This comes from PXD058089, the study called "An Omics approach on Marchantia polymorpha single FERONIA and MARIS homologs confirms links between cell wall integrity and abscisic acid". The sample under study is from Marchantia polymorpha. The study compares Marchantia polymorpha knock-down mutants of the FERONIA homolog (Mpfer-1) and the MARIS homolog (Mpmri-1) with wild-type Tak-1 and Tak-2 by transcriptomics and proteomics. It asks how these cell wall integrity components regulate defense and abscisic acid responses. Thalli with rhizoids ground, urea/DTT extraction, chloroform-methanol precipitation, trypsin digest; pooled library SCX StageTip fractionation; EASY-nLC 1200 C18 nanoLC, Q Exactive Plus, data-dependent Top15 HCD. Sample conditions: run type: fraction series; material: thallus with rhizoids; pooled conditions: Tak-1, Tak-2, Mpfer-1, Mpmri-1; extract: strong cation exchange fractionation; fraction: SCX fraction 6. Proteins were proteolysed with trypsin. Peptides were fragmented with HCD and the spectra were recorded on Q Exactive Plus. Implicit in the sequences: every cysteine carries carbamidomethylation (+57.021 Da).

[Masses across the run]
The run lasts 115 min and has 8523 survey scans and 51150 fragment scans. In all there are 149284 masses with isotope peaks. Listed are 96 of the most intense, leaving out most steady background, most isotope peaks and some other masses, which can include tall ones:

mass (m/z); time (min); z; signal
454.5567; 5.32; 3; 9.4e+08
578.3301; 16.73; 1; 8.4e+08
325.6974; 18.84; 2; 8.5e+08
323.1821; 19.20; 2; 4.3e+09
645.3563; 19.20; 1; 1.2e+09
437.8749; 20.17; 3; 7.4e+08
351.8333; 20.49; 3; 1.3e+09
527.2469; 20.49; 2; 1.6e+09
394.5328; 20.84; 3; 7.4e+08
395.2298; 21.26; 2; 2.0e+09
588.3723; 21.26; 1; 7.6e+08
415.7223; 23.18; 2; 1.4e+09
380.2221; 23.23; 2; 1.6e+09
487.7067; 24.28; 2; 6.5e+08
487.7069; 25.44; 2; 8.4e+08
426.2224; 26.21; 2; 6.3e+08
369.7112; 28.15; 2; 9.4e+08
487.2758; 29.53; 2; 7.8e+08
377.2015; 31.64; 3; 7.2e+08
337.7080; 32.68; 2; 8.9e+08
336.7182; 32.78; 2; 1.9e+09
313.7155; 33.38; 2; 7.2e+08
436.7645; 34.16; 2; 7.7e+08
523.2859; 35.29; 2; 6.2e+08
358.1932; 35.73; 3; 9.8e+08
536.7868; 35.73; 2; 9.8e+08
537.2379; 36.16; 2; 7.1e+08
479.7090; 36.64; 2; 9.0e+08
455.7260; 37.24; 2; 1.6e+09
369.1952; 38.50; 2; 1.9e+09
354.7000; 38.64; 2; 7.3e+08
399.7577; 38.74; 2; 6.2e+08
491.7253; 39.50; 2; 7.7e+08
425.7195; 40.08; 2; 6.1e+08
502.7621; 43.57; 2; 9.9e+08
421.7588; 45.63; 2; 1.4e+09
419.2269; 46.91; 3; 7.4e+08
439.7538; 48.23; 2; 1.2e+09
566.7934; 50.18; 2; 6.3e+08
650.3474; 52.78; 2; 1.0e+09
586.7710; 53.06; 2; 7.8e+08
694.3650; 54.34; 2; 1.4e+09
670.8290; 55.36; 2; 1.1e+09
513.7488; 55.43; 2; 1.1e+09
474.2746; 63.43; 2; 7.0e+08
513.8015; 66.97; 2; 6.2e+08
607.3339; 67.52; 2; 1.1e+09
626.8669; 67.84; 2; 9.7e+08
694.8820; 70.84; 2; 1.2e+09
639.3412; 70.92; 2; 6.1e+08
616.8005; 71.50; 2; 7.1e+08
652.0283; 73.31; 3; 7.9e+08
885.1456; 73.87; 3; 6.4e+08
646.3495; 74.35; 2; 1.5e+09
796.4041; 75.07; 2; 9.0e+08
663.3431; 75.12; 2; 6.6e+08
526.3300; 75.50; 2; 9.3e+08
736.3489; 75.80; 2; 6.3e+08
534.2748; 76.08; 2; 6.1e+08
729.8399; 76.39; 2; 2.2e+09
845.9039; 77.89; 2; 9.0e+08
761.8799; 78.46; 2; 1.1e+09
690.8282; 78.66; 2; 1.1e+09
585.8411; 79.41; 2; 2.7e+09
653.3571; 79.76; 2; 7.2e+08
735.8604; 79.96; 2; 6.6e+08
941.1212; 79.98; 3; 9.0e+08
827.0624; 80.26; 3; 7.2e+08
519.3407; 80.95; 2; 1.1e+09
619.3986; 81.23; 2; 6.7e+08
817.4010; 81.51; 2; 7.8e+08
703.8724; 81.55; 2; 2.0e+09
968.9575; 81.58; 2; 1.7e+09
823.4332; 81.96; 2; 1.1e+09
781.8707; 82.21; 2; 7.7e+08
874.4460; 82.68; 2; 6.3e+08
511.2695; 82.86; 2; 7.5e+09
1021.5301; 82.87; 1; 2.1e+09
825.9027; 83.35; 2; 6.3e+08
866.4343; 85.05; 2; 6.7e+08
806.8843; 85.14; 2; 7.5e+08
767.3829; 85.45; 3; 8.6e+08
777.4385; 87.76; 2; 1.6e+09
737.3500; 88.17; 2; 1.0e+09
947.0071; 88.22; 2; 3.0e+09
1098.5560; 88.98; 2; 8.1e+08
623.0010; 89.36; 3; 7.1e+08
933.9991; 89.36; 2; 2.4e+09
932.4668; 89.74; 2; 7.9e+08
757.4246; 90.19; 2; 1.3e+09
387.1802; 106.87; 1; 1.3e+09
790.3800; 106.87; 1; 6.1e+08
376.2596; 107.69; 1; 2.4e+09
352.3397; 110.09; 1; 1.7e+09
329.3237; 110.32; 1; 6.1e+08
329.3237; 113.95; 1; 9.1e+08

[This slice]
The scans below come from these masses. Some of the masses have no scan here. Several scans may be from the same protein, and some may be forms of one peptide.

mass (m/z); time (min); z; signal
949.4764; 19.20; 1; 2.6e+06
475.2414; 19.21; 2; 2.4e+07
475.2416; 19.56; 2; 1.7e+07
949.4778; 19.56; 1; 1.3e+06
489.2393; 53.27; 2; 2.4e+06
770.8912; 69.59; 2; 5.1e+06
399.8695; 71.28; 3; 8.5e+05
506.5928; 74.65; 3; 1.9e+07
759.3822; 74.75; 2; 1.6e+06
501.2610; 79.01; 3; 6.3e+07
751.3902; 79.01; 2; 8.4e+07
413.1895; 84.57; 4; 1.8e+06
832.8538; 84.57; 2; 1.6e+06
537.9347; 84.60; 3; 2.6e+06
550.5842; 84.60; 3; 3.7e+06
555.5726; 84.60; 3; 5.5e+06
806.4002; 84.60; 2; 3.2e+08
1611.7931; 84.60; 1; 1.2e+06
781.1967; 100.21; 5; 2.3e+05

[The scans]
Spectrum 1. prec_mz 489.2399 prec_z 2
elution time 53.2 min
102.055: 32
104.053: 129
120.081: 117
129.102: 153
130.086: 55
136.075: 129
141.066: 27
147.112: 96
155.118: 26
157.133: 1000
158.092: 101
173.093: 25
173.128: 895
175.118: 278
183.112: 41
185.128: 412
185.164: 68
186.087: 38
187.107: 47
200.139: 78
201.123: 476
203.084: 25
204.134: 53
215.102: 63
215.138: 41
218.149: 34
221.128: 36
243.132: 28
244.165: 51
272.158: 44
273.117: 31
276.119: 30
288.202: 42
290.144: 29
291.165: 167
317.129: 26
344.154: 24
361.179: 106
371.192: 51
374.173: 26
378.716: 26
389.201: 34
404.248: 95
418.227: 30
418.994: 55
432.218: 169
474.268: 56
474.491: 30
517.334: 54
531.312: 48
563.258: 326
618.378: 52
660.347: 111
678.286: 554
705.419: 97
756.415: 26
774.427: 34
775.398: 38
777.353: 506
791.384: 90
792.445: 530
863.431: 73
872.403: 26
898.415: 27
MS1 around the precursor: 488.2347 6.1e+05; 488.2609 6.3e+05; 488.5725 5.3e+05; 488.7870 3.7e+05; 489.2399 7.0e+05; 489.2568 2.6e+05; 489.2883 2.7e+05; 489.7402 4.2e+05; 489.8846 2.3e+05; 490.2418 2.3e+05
Ranked matches:
1) SLVDMAADR [99%]
Fragment annotation:
* 104.053 = imm M
* 158.092 = y(1)-NH3
* 173.128 = a(2)
* 175.118 = y(1)
* 183.112 = b(2)-H2O
* 187.107 = VD-CO internal
* 201.123 = b(2)
* 203.084 = MA internal
* 215.102 = VD internal
* 273.117 = y(2)-NH3
* 290.144 = y(2)
* 344.154 = y(3)-NH3
* 361.179 = y(3)
* 432.218 = y(4)
* 563.258 = y(5)
* 678.286 = y(6)
* 777.353 = y(7)
Probable co-eluting peptide: ALSSTLLSGK (2+), giving y(1) 147.112, b(2) 185.128, y(2) 204.134, b(3) 272.158, y(3) 291.165, y(4) 404.248, y(5) 517.334, y(6) 618.378, y(8) 792.445

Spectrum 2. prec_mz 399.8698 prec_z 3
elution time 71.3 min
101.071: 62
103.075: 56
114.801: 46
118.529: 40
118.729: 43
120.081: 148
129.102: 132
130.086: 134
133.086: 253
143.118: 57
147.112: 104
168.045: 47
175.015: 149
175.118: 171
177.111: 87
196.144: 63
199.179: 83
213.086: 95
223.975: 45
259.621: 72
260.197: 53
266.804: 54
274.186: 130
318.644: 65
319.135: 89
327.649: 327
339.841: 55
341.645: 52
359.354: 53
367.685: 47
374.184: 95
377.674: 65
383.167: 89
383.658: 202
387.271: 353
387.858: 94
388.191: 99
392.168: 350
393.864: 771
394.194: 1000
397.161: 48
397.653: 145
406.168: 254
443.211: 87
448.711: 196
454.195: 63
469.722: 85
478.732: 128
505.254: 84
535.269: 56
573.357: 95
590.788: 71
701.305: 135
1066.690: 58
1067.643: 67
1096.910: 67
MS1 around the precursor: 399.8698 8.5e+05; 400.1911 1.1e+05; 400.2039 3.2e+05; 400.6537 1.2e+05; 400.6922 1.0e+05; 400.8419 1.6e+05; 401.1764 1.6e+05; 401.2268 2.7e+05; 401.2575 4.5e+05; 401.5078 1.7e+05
Ranked matches:
1) QIAAPYELVR, carrying a calcium ion in place of two protons (+37.947 Da) at an undetermined site [90%]
Fragment annotation:
* 101.071 = a(1)
* 175.118 = y(1)
* 274.186 = y(2)
* 387.271 = y(3)
* 393.864 = prec-H2O+++
* 394.194 = prec-NH3+++
* 443.211 = y(7)++
* 469.722 = y(8)-H2O++
* 478.732 = y(8)++
* 535.269 = y(9)++

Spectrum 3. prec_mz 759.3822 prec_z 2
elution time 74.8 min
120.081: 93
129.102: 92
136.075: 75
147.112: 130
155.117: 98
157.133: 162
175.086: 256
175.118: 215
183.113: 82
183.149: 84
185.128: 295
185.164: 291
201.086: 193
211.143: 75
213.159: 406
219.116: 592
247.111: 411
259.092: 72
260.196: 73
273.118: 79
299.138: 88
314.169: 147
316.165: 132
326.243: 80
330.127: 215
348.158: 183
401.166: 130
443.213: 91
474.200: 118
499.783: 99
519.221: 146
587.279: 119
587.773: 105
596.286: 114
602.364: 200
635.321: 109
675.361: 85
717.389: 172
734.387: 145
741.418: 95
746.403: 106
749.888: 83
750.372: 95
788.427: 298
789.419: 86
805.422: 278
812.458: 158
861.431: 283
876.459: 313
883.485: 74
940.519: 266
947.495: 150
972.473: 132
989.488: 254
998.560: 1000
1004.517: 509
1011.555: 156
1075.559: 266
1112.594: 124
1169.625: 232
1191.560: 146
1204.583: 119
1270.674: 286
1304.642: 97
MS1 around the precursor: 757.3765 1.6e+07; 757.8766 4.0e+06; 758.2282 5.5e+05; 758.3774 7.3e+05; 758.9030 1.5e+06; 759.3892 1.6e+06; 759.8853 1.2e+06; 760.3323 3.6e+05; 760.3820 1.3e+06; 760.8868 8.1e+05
Ranked matches:
1) IAEEAGAAAVM(ox)ALER [99%]
Fragment annotation:
* 157.133 = a(2)
* 175.118 = y(1)
* 185.128 = b(2)
* 314.169 = b(3)
* 330.127 = AEE internal
* 401.166 = AEEA internal
* 443.213 = b(4)
* 635.321 = y(5)
* 734.387 = y(6)
* 750.372 = prec-H2O++
* 805.422 = y(7)
* 812.458 = y(8)-CH4SO
* 876.459 = y(8)
* 940.519 = y(10)-CH4SO
* 947.495 = y(9)
* 1004.517 = y(10)
* 1011.555 = y(11)-CH4SO
* 1075.559 = y(11)
Probable co-eluting peptide: M(ox)VTGNPIADSVLQR (2+), giving b(2) 247.111, b(3) 348.158, b(5) 519.221, y(5) 602.364, y(6) 717.389, y(7) 788.427, y(9) 998.560, y(11) 1169.625, y(12) 1270.674

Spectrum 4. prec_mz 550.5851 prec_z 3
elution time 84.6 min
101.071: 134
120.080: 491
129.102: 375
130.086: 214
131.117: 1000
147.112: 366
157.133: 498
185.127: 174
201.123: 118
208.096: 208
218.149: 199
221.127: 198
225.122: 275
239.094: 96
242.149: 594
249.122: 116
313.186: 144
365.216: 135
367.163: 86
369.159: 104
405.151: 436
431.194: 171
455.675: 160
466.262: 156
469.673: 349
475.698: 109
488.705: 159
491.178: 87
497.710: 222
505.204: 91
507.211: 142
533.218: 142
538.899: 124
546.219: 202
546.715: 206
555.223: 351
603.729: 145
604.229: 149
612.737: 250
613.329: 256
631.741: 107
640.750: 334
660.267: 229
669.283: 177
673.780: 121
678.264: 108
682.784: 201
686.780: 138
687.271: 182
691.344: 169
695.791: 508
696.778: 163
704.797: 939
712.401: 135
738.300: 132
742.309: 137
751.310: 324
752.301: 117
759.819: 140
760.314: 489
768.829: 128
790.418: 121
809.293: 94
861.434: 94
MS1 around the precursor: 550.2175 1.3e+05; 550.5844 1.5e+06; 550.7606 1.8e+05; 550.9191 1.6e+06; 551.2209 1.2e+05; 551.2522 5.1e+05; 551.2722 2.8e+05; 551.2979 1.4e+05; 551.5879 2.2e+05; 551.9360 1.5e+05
Ranked matches:
1) LQALDDDEVFTFAK, carrying a calcium ion in place of two protons (+37.947 Da) at an undetermined site [90%]
Fragment annotation:
* 101.071 = imm Q
* 120.080 = imm F
* 129.102 = y(1)-H2O
* 130.086 = y(1)-NH3
* 147.112 = y(1)
* 157.133 = AL-CO internal
* 185.127 = AL internal
* 201.123 = y(2)-NH3
* 218.149 = y(2)
* 221.127 = FT-CO internal
* 225.122 = b(2)-NH3
* 242.149 = b(2)
* 249.122 = FT internal
* 313.186 = b(3)
* 365.216 = y(3)
* 466.262 = y(4)
* 488.705 = y(8)-H2O++
* 497.710 = y(8)++
* 546.219 = y(9)-H2O++
* 546.715 = y(9)-NH3++
* 555.223 = y(9)++
* 603.729 = y(10)-H2O++
* 604.229 = y(10)-NH3++
* 612.737 = y(10)++
* 613.329 = y(5)
* 660.267 = y(11)-H2O++
* 669.283 = y(11)++
* 695.791 = y(12)-H2O++
* 704.797 = y(12)++
* 712.401 = y(6)
* 759.819 = y(13)-H2O++
* 760.314 = y(13)-NH3++
* 768.829 = y(13)++
* 809.293 = b(7)

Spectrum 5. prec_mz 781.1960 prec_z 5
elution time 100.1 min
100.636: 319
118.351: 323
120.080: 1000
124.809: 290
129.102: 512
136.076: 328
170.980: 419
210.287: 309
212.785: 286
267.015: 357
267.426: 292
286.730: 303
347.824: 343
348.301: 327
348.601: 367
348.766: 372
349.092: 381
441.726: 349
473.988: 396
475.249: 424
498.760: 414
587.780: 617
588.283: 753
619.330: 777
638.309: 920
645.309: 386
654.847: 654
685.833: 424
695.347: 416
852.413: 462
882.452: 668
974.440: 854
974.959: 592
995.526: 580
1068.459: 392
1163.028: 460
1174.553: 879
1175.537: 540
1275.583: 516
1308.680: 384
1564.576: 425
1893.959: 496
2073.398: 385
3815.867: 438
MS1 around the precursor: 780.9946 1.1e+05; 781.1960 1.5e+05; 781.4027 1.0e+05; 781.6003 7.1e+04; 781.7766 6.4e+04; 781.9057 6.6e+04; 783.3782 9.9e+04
Ranked matches:
1) IGHFVEAQILEAIGVDFIDESEVLTPADDQHHINK as its M+2 isotope [90%]
Fragment annotation:
* 120.080 = imm F
* 129.102 = y(1)-H2O
* 441.726 = b(8)++
* 475.249 = VDFI internal
* 587.780 = y(10)++
* 588.283 = y(10)++ M+1
* 619.330 = b(11)++
* 638.309 = y(11)++
* 654.847 = b(12)++
* 685.833 = y(12)-H2O++
* 852.413 = y(15)++
* 882.452 = b(8)
* 974.440 = y(17)++
* 995.526 = b(9)
* 1174.553 = y(10)
* 1275.583 = y(11)
* 1308.680 = b(12)
* 1893.959 = y(34)++

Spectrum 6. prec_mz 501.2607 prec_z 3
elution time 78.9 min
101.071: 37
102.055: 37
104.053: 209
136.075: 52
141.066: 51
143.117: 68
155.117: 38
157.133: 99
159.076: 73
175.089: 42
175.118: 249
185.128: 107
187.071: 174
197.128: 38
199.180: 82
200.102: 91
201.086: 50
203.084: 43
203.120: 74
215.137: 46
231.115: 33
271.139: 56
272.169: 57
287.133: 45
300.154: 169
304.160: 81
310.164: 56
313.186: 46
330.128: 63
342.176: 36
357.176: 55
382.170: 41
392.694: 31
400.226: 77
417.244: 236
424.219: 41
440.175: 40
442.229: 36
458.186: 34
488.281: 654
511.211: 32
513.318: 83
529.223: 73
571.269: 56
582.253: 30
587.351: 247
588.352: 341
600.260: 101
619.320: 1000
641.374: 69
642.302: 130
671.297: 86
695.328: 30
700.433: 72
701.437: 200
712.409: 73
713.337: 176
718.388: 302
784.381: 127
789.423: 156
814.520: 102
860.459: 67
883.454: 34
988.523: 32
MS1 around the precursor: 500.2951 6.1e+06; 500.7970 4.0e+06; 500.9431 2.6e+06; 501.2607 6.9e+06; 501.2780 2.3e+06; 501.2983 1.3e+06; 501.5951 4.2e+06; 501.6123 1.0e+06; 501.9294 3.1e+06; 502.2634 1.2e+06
Relative to scan 3, this peptide measures about 15.99 Da lighter. Shared peaks include that scan's b(2) and y(1). Moved by the same mass: scan 3's y(5) to 619.320, y(6) to 718.388, y(7) to 789.423, y(8) to 860.459, y(10) to 988.523.
Ranked matches:
1) IAEEAGAAAVMALER [99%]
Fragment annotation:
* 102.055 = imm E
* 104.053 = imm M
* 157.133 = a(2)
* 175.089 = MA-CO internal
* 175.118 = y(1)
* 185.128 = b(2)
* 200.102 = AGA internal
* 201.086 = AE internal
* 203.084 = MA internal
* 203.120 = VM-CO internal
* 231.115 = VM internal
* 271.139 = AGAA internal
* 287.133 = y(2)-NH3
* 304.160 = y(2)
* 310.164 = y(5)++
* 313.186 = AAAV internal
* 330.128 = AEE internal
* 417.244 = y(3)
* 488.281 = y(4)
* 571.269 = b(6)
* 619.320 = y(5)
* 642.302 = b(7)
* 695.328 = b(8)-H2O
* 713.337 = b(8)
* 718.388 = y(6)
* 784.381 = b(9)
* 789.423 = y(7)
* 860.459 = y(8)
* 883.454 = b(10)
* 988.523 = y(10)
Probable co-eluting peptide: EIAQYALAQIQPR (3+), giving y(2) 272.169, y(3) 400.226, b(4) 442.229, y(5) 641.374, y(6) 712.409

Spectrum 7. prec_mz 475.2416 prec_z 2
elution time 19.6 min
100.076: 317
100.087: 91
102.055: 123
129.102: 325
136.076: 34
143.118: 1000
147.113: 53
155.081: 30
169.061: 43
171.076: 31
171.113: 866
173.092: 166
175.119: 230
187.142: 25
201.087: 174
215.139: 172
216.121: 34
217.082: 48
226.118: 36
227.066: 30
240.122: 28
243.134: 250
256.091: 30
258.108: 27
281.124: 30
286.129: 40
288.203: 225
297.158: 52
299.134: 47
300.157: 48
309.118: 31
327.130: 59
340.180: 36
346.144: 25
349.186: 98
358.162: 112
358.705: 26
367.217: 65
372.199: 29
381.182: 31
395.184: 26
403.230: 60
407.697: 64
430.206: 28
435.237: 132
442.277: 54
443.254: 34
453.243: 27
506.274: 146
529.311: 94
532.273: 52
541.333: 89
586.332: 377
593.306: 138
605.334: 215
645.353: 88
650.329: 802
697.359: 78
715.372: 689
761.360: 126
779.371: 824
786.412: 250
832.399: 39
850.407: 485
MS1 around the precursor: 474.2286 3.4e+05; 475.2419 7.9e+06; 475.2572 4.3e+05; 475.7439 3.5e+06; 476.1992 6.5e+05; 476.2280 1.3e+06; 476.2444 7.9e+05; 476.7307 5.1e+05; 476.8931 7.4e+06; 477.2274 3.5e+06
Ranked matches:
1) VAEGSAM(ox)IR [99%]
Fragment annotation:
* 102.055 = imm E
* 143.118 = a(2)
* 171.113 = b(2)
* 173.092 = AE-CO internal
* 175.119 = y(1)
* 201.087 = AE internal
* 258.108 = AEG internal
* 288.203 = y(2)
* 297.158 = y(5)++
* 300.157 = b(3)
* 381.182 = y(7)-H2O++
* 435.237 = y(3)
* 442.277 = y(4)-CH4SO
* 506.274 = y(4)
* 529.311 = y(5)-CH4SO
* 586.332 = y(6)-CH4SO
* 593.306 = y(5)
* 650.329 = y(6)
* 715.372 = y(7)-CH4SO
* 761.360 = y(7)-H2O
* 779.371 = y(7)
* 786.412 = y(8)-CH4SO
* 832.399 = y(8)-H2O
* 850.407 = y(8)

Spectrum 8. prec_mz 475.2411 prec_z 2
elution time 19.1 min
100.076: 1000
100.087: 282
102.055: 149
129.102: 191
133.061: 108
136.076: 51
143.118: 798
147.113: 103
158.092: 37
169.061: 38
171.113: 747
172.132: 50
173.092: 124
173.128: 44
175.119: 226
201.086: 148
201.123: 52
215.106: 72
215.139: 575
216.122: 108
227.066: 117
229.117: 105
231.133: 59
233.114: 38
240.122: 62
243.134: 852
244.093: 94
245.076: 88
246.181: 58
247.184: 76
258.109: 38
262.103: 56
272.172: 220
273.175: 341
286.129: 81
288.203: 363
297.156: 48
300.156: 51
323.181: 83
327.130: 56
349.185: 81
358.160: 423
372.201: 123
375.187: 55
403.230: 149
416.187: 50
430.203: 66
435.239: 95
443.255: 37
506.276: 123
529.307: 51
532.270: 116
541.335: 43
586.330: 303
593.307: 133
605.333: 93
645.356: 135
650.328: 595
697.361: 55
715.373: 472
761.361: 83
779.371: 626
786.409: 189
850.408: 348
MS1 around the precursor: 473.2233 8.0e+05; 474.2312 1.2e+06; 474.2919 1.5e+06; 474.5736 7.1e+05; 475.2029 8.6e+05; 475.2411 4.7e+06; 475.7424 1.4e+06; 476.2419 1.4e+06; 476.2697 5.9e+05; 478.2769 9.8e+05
The same precursor as scan 7. Recurring here: that scan's y(2), y(3), y(4), y(5), y(5)++, y(6), y(7) and y(8).
Ranked matches:
1) VAEGSAM(ox)IR [99%]
Fragment annotation:
* 102.055 = imm E
* 143.118 = a(2)
* 158.092 = y(1)-NH3
* 171.113 = b(2)
* 175.119 = y(1)
* 258.109 = AEG internal
* 288.203 = y(2)
* 297.156 = y(5)++
* 300.156 = b(3)
* 435.239 = y(3)
* 506.276 = y(4)
* 529.307 = y(5)-CH4SO
* 586.330 = y(6)-CH4SO
* 593.307 = y(5)
* 650.328 = y(6)
* 715.373 = y(7)-CH4SO
* 761.361 = y(7)-H2O
* 779.371 = y(7)
* 786.409 = y(8)-CH4SO
* 850.408 = y(8)

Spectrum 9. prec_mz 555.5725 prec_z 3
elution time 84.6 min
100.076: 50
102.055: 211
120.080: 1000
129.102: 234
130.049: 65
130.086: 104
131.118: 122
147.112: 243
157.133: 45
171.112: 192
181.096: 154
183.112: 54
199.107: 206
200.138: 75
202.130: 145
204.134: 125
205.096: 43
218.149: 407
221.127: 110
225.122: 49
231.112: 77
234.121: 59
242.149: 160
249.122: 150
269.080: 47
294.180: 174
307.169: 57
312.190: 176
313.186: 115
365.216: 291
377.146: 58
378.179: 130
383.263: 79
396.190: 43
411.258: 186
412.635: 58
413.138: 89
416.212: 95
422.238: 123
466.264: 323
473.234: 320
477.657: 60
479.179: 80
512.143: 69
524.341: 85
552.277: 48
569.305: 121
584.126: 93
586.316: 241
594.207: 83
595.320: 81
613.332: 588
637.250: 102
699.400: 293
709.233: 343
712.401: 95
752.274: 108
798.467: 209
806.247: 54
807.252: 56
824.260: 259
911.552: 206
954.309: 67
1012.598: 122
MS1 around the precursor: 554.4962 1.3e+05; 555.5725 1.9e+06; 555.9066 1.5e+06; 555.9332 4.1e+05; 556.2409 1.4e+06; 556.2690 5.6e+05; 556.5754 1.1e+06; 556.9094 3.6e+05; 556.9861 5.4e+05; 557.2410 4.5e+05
Compared with scan 4, this peptide measures about 14.96 Da heavier. The peaks in common include that scan's b(2), b(3), y(1), y(2), y(3), y(4), y(5) and y(6). Shifted by that mass: that scan's b(7) to 824.260.
Ranked matches:
1) LQALDDDEVFTFAK + an iron(III) ion in place of three protons (+52.911 Da) (site open) [90%]
Fragment annotation:
* 102.055 = imm E
* 120.080 = imm F
* 129.102 = y(1)-H2O
* 130.086 = y(1)-NH3
* 147.112 = y(1)
* 183.112 = y(3)++
* 200.138 = y(2)-H2O
* 218.149 = y(2)
* 221.127 = FT-CO internal
* 225.122 = b(2)-NH3
* 231.112 = FT-H2O internal
* 242.149 = b(2)
* 249.122 = FT internal
* 307.169 = y(5)++
* 313.186 = b(3)
* 365.216 = y(3)
* 378.179 = FTF-H2O internal
* 396.190 = FTF internal
* 466.264 = y(4)
* 594.207 = b(5)
* 595.320 = y(5)-H2O
* 613.332 = y(5)
* 709.233 = b(6)
* 712.401 = y(6)
* 806.247 = b(7)-H2O
* 807.252 = b(7)-H2O M+1
* 824.260 = b(7)

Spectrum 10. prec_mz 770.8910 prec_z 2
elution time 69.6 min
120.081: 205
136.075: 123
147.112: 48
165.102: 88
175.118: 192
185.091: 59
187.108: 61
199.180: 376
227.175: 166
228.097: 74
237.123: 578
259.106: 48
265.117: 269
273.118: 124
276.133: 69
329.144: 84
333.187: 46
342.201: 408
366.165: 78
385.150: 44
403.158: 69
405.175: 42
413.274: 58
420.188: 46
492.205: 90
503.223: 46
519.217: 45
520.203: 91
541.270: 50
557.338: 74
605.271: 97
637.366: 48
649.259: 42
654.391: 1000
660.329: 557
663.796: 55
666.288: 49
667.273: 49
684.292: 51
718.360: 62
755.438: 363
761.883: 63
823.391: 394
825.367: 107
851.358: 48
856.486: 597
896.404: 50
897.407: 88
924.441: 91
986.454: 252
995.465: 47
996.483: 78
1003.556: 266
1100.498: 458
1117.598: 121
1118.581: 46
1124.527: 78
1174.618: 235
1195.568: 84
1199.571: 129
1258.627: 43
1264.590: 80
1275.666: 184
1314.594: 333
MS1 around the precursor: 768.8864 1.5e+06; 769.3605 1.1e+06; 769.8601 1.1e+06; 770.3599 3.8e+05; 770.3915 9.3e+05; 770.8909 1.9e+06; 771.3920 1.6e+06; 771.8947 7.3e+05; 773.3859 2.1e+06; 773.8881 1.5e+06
Ranked matches:
1) IIDVNYYPTETGR [90%]
Fragment annotation:
* 136.075 = imm Y
* 175.118 = y(1)
* 199.180 = a(2)
* 227.175 = b(2)
* 329.144 = DVN internal
* 333.187 = y(3)
* 342.201 = b(3)
* 492.205 = DVNY internal
* 660.329 = y(6)
* 761.883 = prec-H2O++
* 823.391 = y(7)
* 986.454 = y(8)
* 1100.498 = y(9)
* 1199.571 = y(10)
* 1314.594 = y(11)
Probable co-eluting peptide: TYTGNFTTPPTALR (2+), giving b(2) 265.117, b(3) 366.165, y(5) 557.338, y(6) 654.391, b(6) 684.292, y(7) 755.438, y(8) 856.486, y(9) 1003.556, y(10) 1117.598, y(11) 1174.618, y(12) 1275.666

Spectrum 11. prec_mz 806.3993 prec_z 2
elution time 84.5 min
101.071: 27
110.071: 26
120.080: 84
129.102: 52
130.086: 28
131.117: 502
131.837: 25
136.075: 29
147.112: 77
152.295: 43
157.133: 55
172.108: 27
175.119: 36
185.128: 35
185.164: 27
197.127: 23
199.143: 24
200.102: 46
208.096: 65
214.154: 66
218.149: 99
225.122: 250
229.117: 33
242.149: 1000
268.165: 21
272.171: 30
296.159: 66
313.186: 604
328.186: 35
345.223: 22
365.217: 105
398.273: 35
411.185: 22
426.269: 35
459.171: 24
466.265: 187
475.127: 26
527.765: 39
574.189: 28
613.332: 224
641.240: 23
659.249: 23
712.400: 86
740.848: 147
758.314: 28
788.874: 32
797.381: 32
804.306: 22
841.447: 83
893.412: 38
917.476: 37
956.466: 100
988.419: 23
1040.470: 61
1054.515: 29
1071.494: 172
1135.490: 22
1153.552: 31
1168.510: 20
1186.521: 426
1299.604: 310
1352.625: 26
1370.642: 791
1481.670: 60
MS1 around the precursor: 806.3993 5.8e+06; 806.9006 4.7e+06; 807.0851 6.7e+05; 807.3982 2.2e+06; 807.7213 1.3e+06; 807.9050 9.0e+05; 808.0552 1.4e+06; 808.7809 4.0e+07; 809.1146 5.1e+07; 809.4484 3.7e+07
Compared with scan 4, this peptide measures about 37.95 Da lighter. Shared peaks include that scan's b(2), b(3), y(1), y(2), y(3), y(4), y(5) and y(6).
Ranked matches:
1) LQALDDDEVFTFAK [99%]
Fragment annotation:
* 101.071 = imm Q
* 120.080 = imm F
* 129.102 = y(1)-H2O
* 130.086 = y(1)-NH3
* 147.112 = y(1)
* 157.133 = AL-CO internal
* 172.108 = QA-CO internal
* 185.128 = AL internal
* 200.102 = QA internal
* 214.154 = a(2)
* 218.149 = y(2)
* 225.122 = b(2)-NH3
* 229.117 = LD internal
* 242.149 = b(2)
* 296.159 = b(3)-NH3
* 313.186 = b(3)
* 365.217 = y(3)
* 398.273 = a(4)
* 426.269 = b(4)
* 459.171 = LDDD internal
* 466.265 = y(4)
* 475.127 = DDDE internal
* 613.332 = y(5)
* 712.400 = y(6)
* 740.848 = y(13)-H2O++
* 841.447 = y(7)
* 956.466 = y(8)
* 1071.494 = y(9)
* 1168.510 = y(10)-H2O
* 1186.521 = y(10)
* 1299.604 = y(11)
* 1352.625 = y(12)-H2O
* 1370.642 = y(12)
* 1481.670 = y(13)-NH3

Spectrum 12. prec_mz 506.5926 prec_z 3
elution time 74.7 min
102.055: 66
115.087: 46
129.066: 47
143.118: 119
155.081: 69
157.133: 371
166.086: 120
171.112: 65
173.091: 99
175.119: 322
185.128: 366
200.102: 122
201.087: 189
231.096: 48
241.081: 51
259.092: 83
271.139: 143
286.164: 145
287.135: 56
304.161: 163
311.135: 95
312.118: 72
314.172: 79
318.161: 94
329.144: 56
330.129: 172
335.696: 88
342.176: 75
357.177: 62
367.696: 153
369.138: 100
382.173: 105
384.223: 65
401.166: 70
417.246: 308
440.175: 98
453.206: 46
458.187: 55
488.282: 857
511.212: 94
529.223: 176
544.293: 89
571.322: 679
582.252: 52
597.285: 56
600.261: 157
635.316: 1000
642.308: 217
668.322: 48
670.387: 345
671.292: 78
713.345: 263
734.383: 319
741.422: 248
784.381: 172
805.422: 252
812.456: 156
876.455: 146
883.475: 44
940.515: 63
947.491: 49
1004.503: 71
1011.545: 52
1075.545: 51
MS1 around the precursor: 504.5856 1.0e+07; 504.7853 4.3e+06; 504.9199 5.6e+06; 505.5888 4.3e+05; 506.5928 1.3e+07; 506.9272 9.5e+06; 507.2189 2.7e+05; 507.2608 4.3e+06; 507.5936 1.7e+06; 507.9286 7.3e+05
The same neutral mass as scan 3, at another charge and at about the same time. Recurring here: scan 3's b(3), y(1), y(5), y(6), y(7), y(8), y(9) and y(11).
Ranked matches:
1) IAEEAGAAAVM(ox)ALER [99%]
Fragment annotation:
* 102.055 = imm E
* 129.066 = AG internal
* 143.118 = AV-CO internal
* 157.133 = a(2)
* 171.112 = AV internal
* 173.091 = AE-CO internal
* 175.119 = y(1)
* 185.128 = b(2)
* 200.102 = AGA internal
* 201.087 = AE internal
* 231.096 = EE-CO internal
* 241.081 = EE-H2O internal
* 259.092 = EE internal
* 271.139 = AGAA internal
* 286.164 = y(5)-CH4SO++
* 287.135 = y(2)-NH3
* 304.161 = y(2)
* 312.118 = AEE-H2O internal
* 314.172 = b(3)
* 318.161 = y(5)++
* 329.144 = EAGA internal
* 330.129 = AEE internal
* 335.696 = y(6)-CH4SO++
* 367.696 = y(6)++
* 401.166 = AEEA internal
* 417.246 = y(3)
* 488.282 = y(4)
* 571.322 = y(5)-CH4SO
* 635.316 = y(5)
* 642.308 = b(7)
* 670.387 = y(6)-CH4SO
* 713.345 = b(8)
* 734.383 = y(6)
* 741.422 = y(7)-CH4SO
* 784.381 = b(9)
* 805.422 = y(7)
* 812.456 = y(8)-CH4SO
* 876.455 = y(8)
* 940.515 = y(10)-CH4SO
* 947.491 = y(9)
* 1075.545 = y(11)

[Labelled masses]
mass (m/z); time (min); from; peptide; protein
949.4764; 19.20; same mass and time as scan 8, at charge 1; VAEGSAM(ox)IR; pyridoxal 5'-phosphate synthase (glutamine hydrolyzing) (A0A176VQC0)
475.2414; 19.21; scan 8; VAEGSAM(ox)IR; pyridoxal 5'-phosphate synthase (glutamine hydrolyzing) (A0A176VQC0)
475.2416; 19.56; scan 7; VAEGSAM(ox)IR; pyridoxal 5'-phosphate synthase (glutamine hydrolyzing) (A0A176VQC0)
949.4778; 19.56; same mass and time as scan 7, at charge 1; VAEGSAM(ox)IR; pyridoxal 5'-phosphate synthase (glutamine hydrolyzing) (A0A176VQC0)
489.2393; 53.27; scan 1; SLVDMAADR; Ribonucleoside-diphosphate reductase (A0A176WEY5)
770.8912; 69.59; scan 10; IIDVNYYPTETGR; Ribonucleoside-diphosphate reductase (A0A176WEY5)
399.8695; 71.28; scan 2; QIAAPYELVR with a calcium ion in place of two protons (+37.947 Da) (unlocalised); pyridoxal 5'-phosphate synthase (glutamine hydrolyzing) (A0A176VQC0)
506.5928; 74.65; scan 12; IAEEAGAAAVM(ox)ALER; pyridoxal 5'-phosphate synthase (glutamine hydrolyzing) (A0A176VQC0)
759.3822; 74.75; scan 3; IAEEAGAAAVM(ox)ALER; pyridoxal 5'-phosphate synthase (glutamine hydrolyzing) (A0A176VQC0)
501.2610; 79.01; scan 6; IAEEAGAAAVMALER; pyridoxal 5'-phosphate synthase (glutamine hydrolyzing) (A0A176VQC0)
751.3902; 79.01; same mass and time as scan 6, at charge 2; IAEEAGAAAVMALER; pyridoxal 5'-phosphate synthase (glutamine hydrolyzing) (A0A176VQC0)
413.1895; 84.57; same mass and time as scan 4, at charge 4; LQALDDDEVFTFAK + a calcium ion in place of two protons (+37.947 Da) (site open); pyridoxal 5'-phosphate synthase (glutamine hydrolyzing) (A0A176VQC0)
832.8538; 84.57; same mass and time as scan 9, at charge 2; LQALDDDEVFTFAK and an iron(III) ion in place of three protons (+52.911 Da), position not fixed by the fragments; pyridoxal 5'-phosphate synthase (glutamine hydrolyzing) (A0A176VQC0)
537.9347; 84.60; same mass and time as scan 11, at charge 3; LQALDDDEVFTFAK; pyridoxal 5'-phosphate synthase (glutamine hydrolyzing) (A0A176VQC0)
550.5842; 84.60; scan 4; LQALDDDEVFTFAK + a calcium ion in place of two protons (+37.947 Da) (site open); pyridoxal 5'-phosphate synthase (glutamine hydrolyzing) (A0A176VQC0)
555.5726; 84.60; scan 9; LQALDDDEVFTFAK + an iron(III) ion in place of three protons (+52.911 Da) (site open); pyridoxal 5'-phosphate synthase (glutamine hydrolyzing) (A0A176VQC0)
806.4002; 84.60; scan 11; LQALDDDEVFTFAK; pyridoxal 5'-phosphate synthase (glutamine hydrolyzing) (A0A176VQC0)
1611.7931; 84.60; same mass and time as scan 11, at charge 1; LQALDDDEVFTFAK; pyridoxal 5'-phosphate synthase (glutamine hydrolyzing) (A0A176VQC0)
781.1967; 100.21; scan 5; IGHFVEAQILEAIGVDFIDESEVLTPADDQHHINK as its M+2 isotope; pyridoxal 5'-phosphate synthase (glutamine hydrolyzing) (A0A176VQC0)

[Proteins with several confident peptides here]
- Scans 1 and 10: 2 peptides of Ribonucleoside-diphosphate reductase (AXG93_1629s1110, A0A176WEY5). These scans cover residues 502-514 and 713-721 of its 1455 residues.
- Scans 2, 3, 4, 5, 6, 7, 8, 9, 11 and 12: 5 peptides of pyridoxal 5'-phosphate synthase (glutamine hydrolyzing) (AXG93_2590s1040, A0A176VQC0). These scans cover residues 49-63, 100-134, 155-163 and 190-213 of its 383 residues.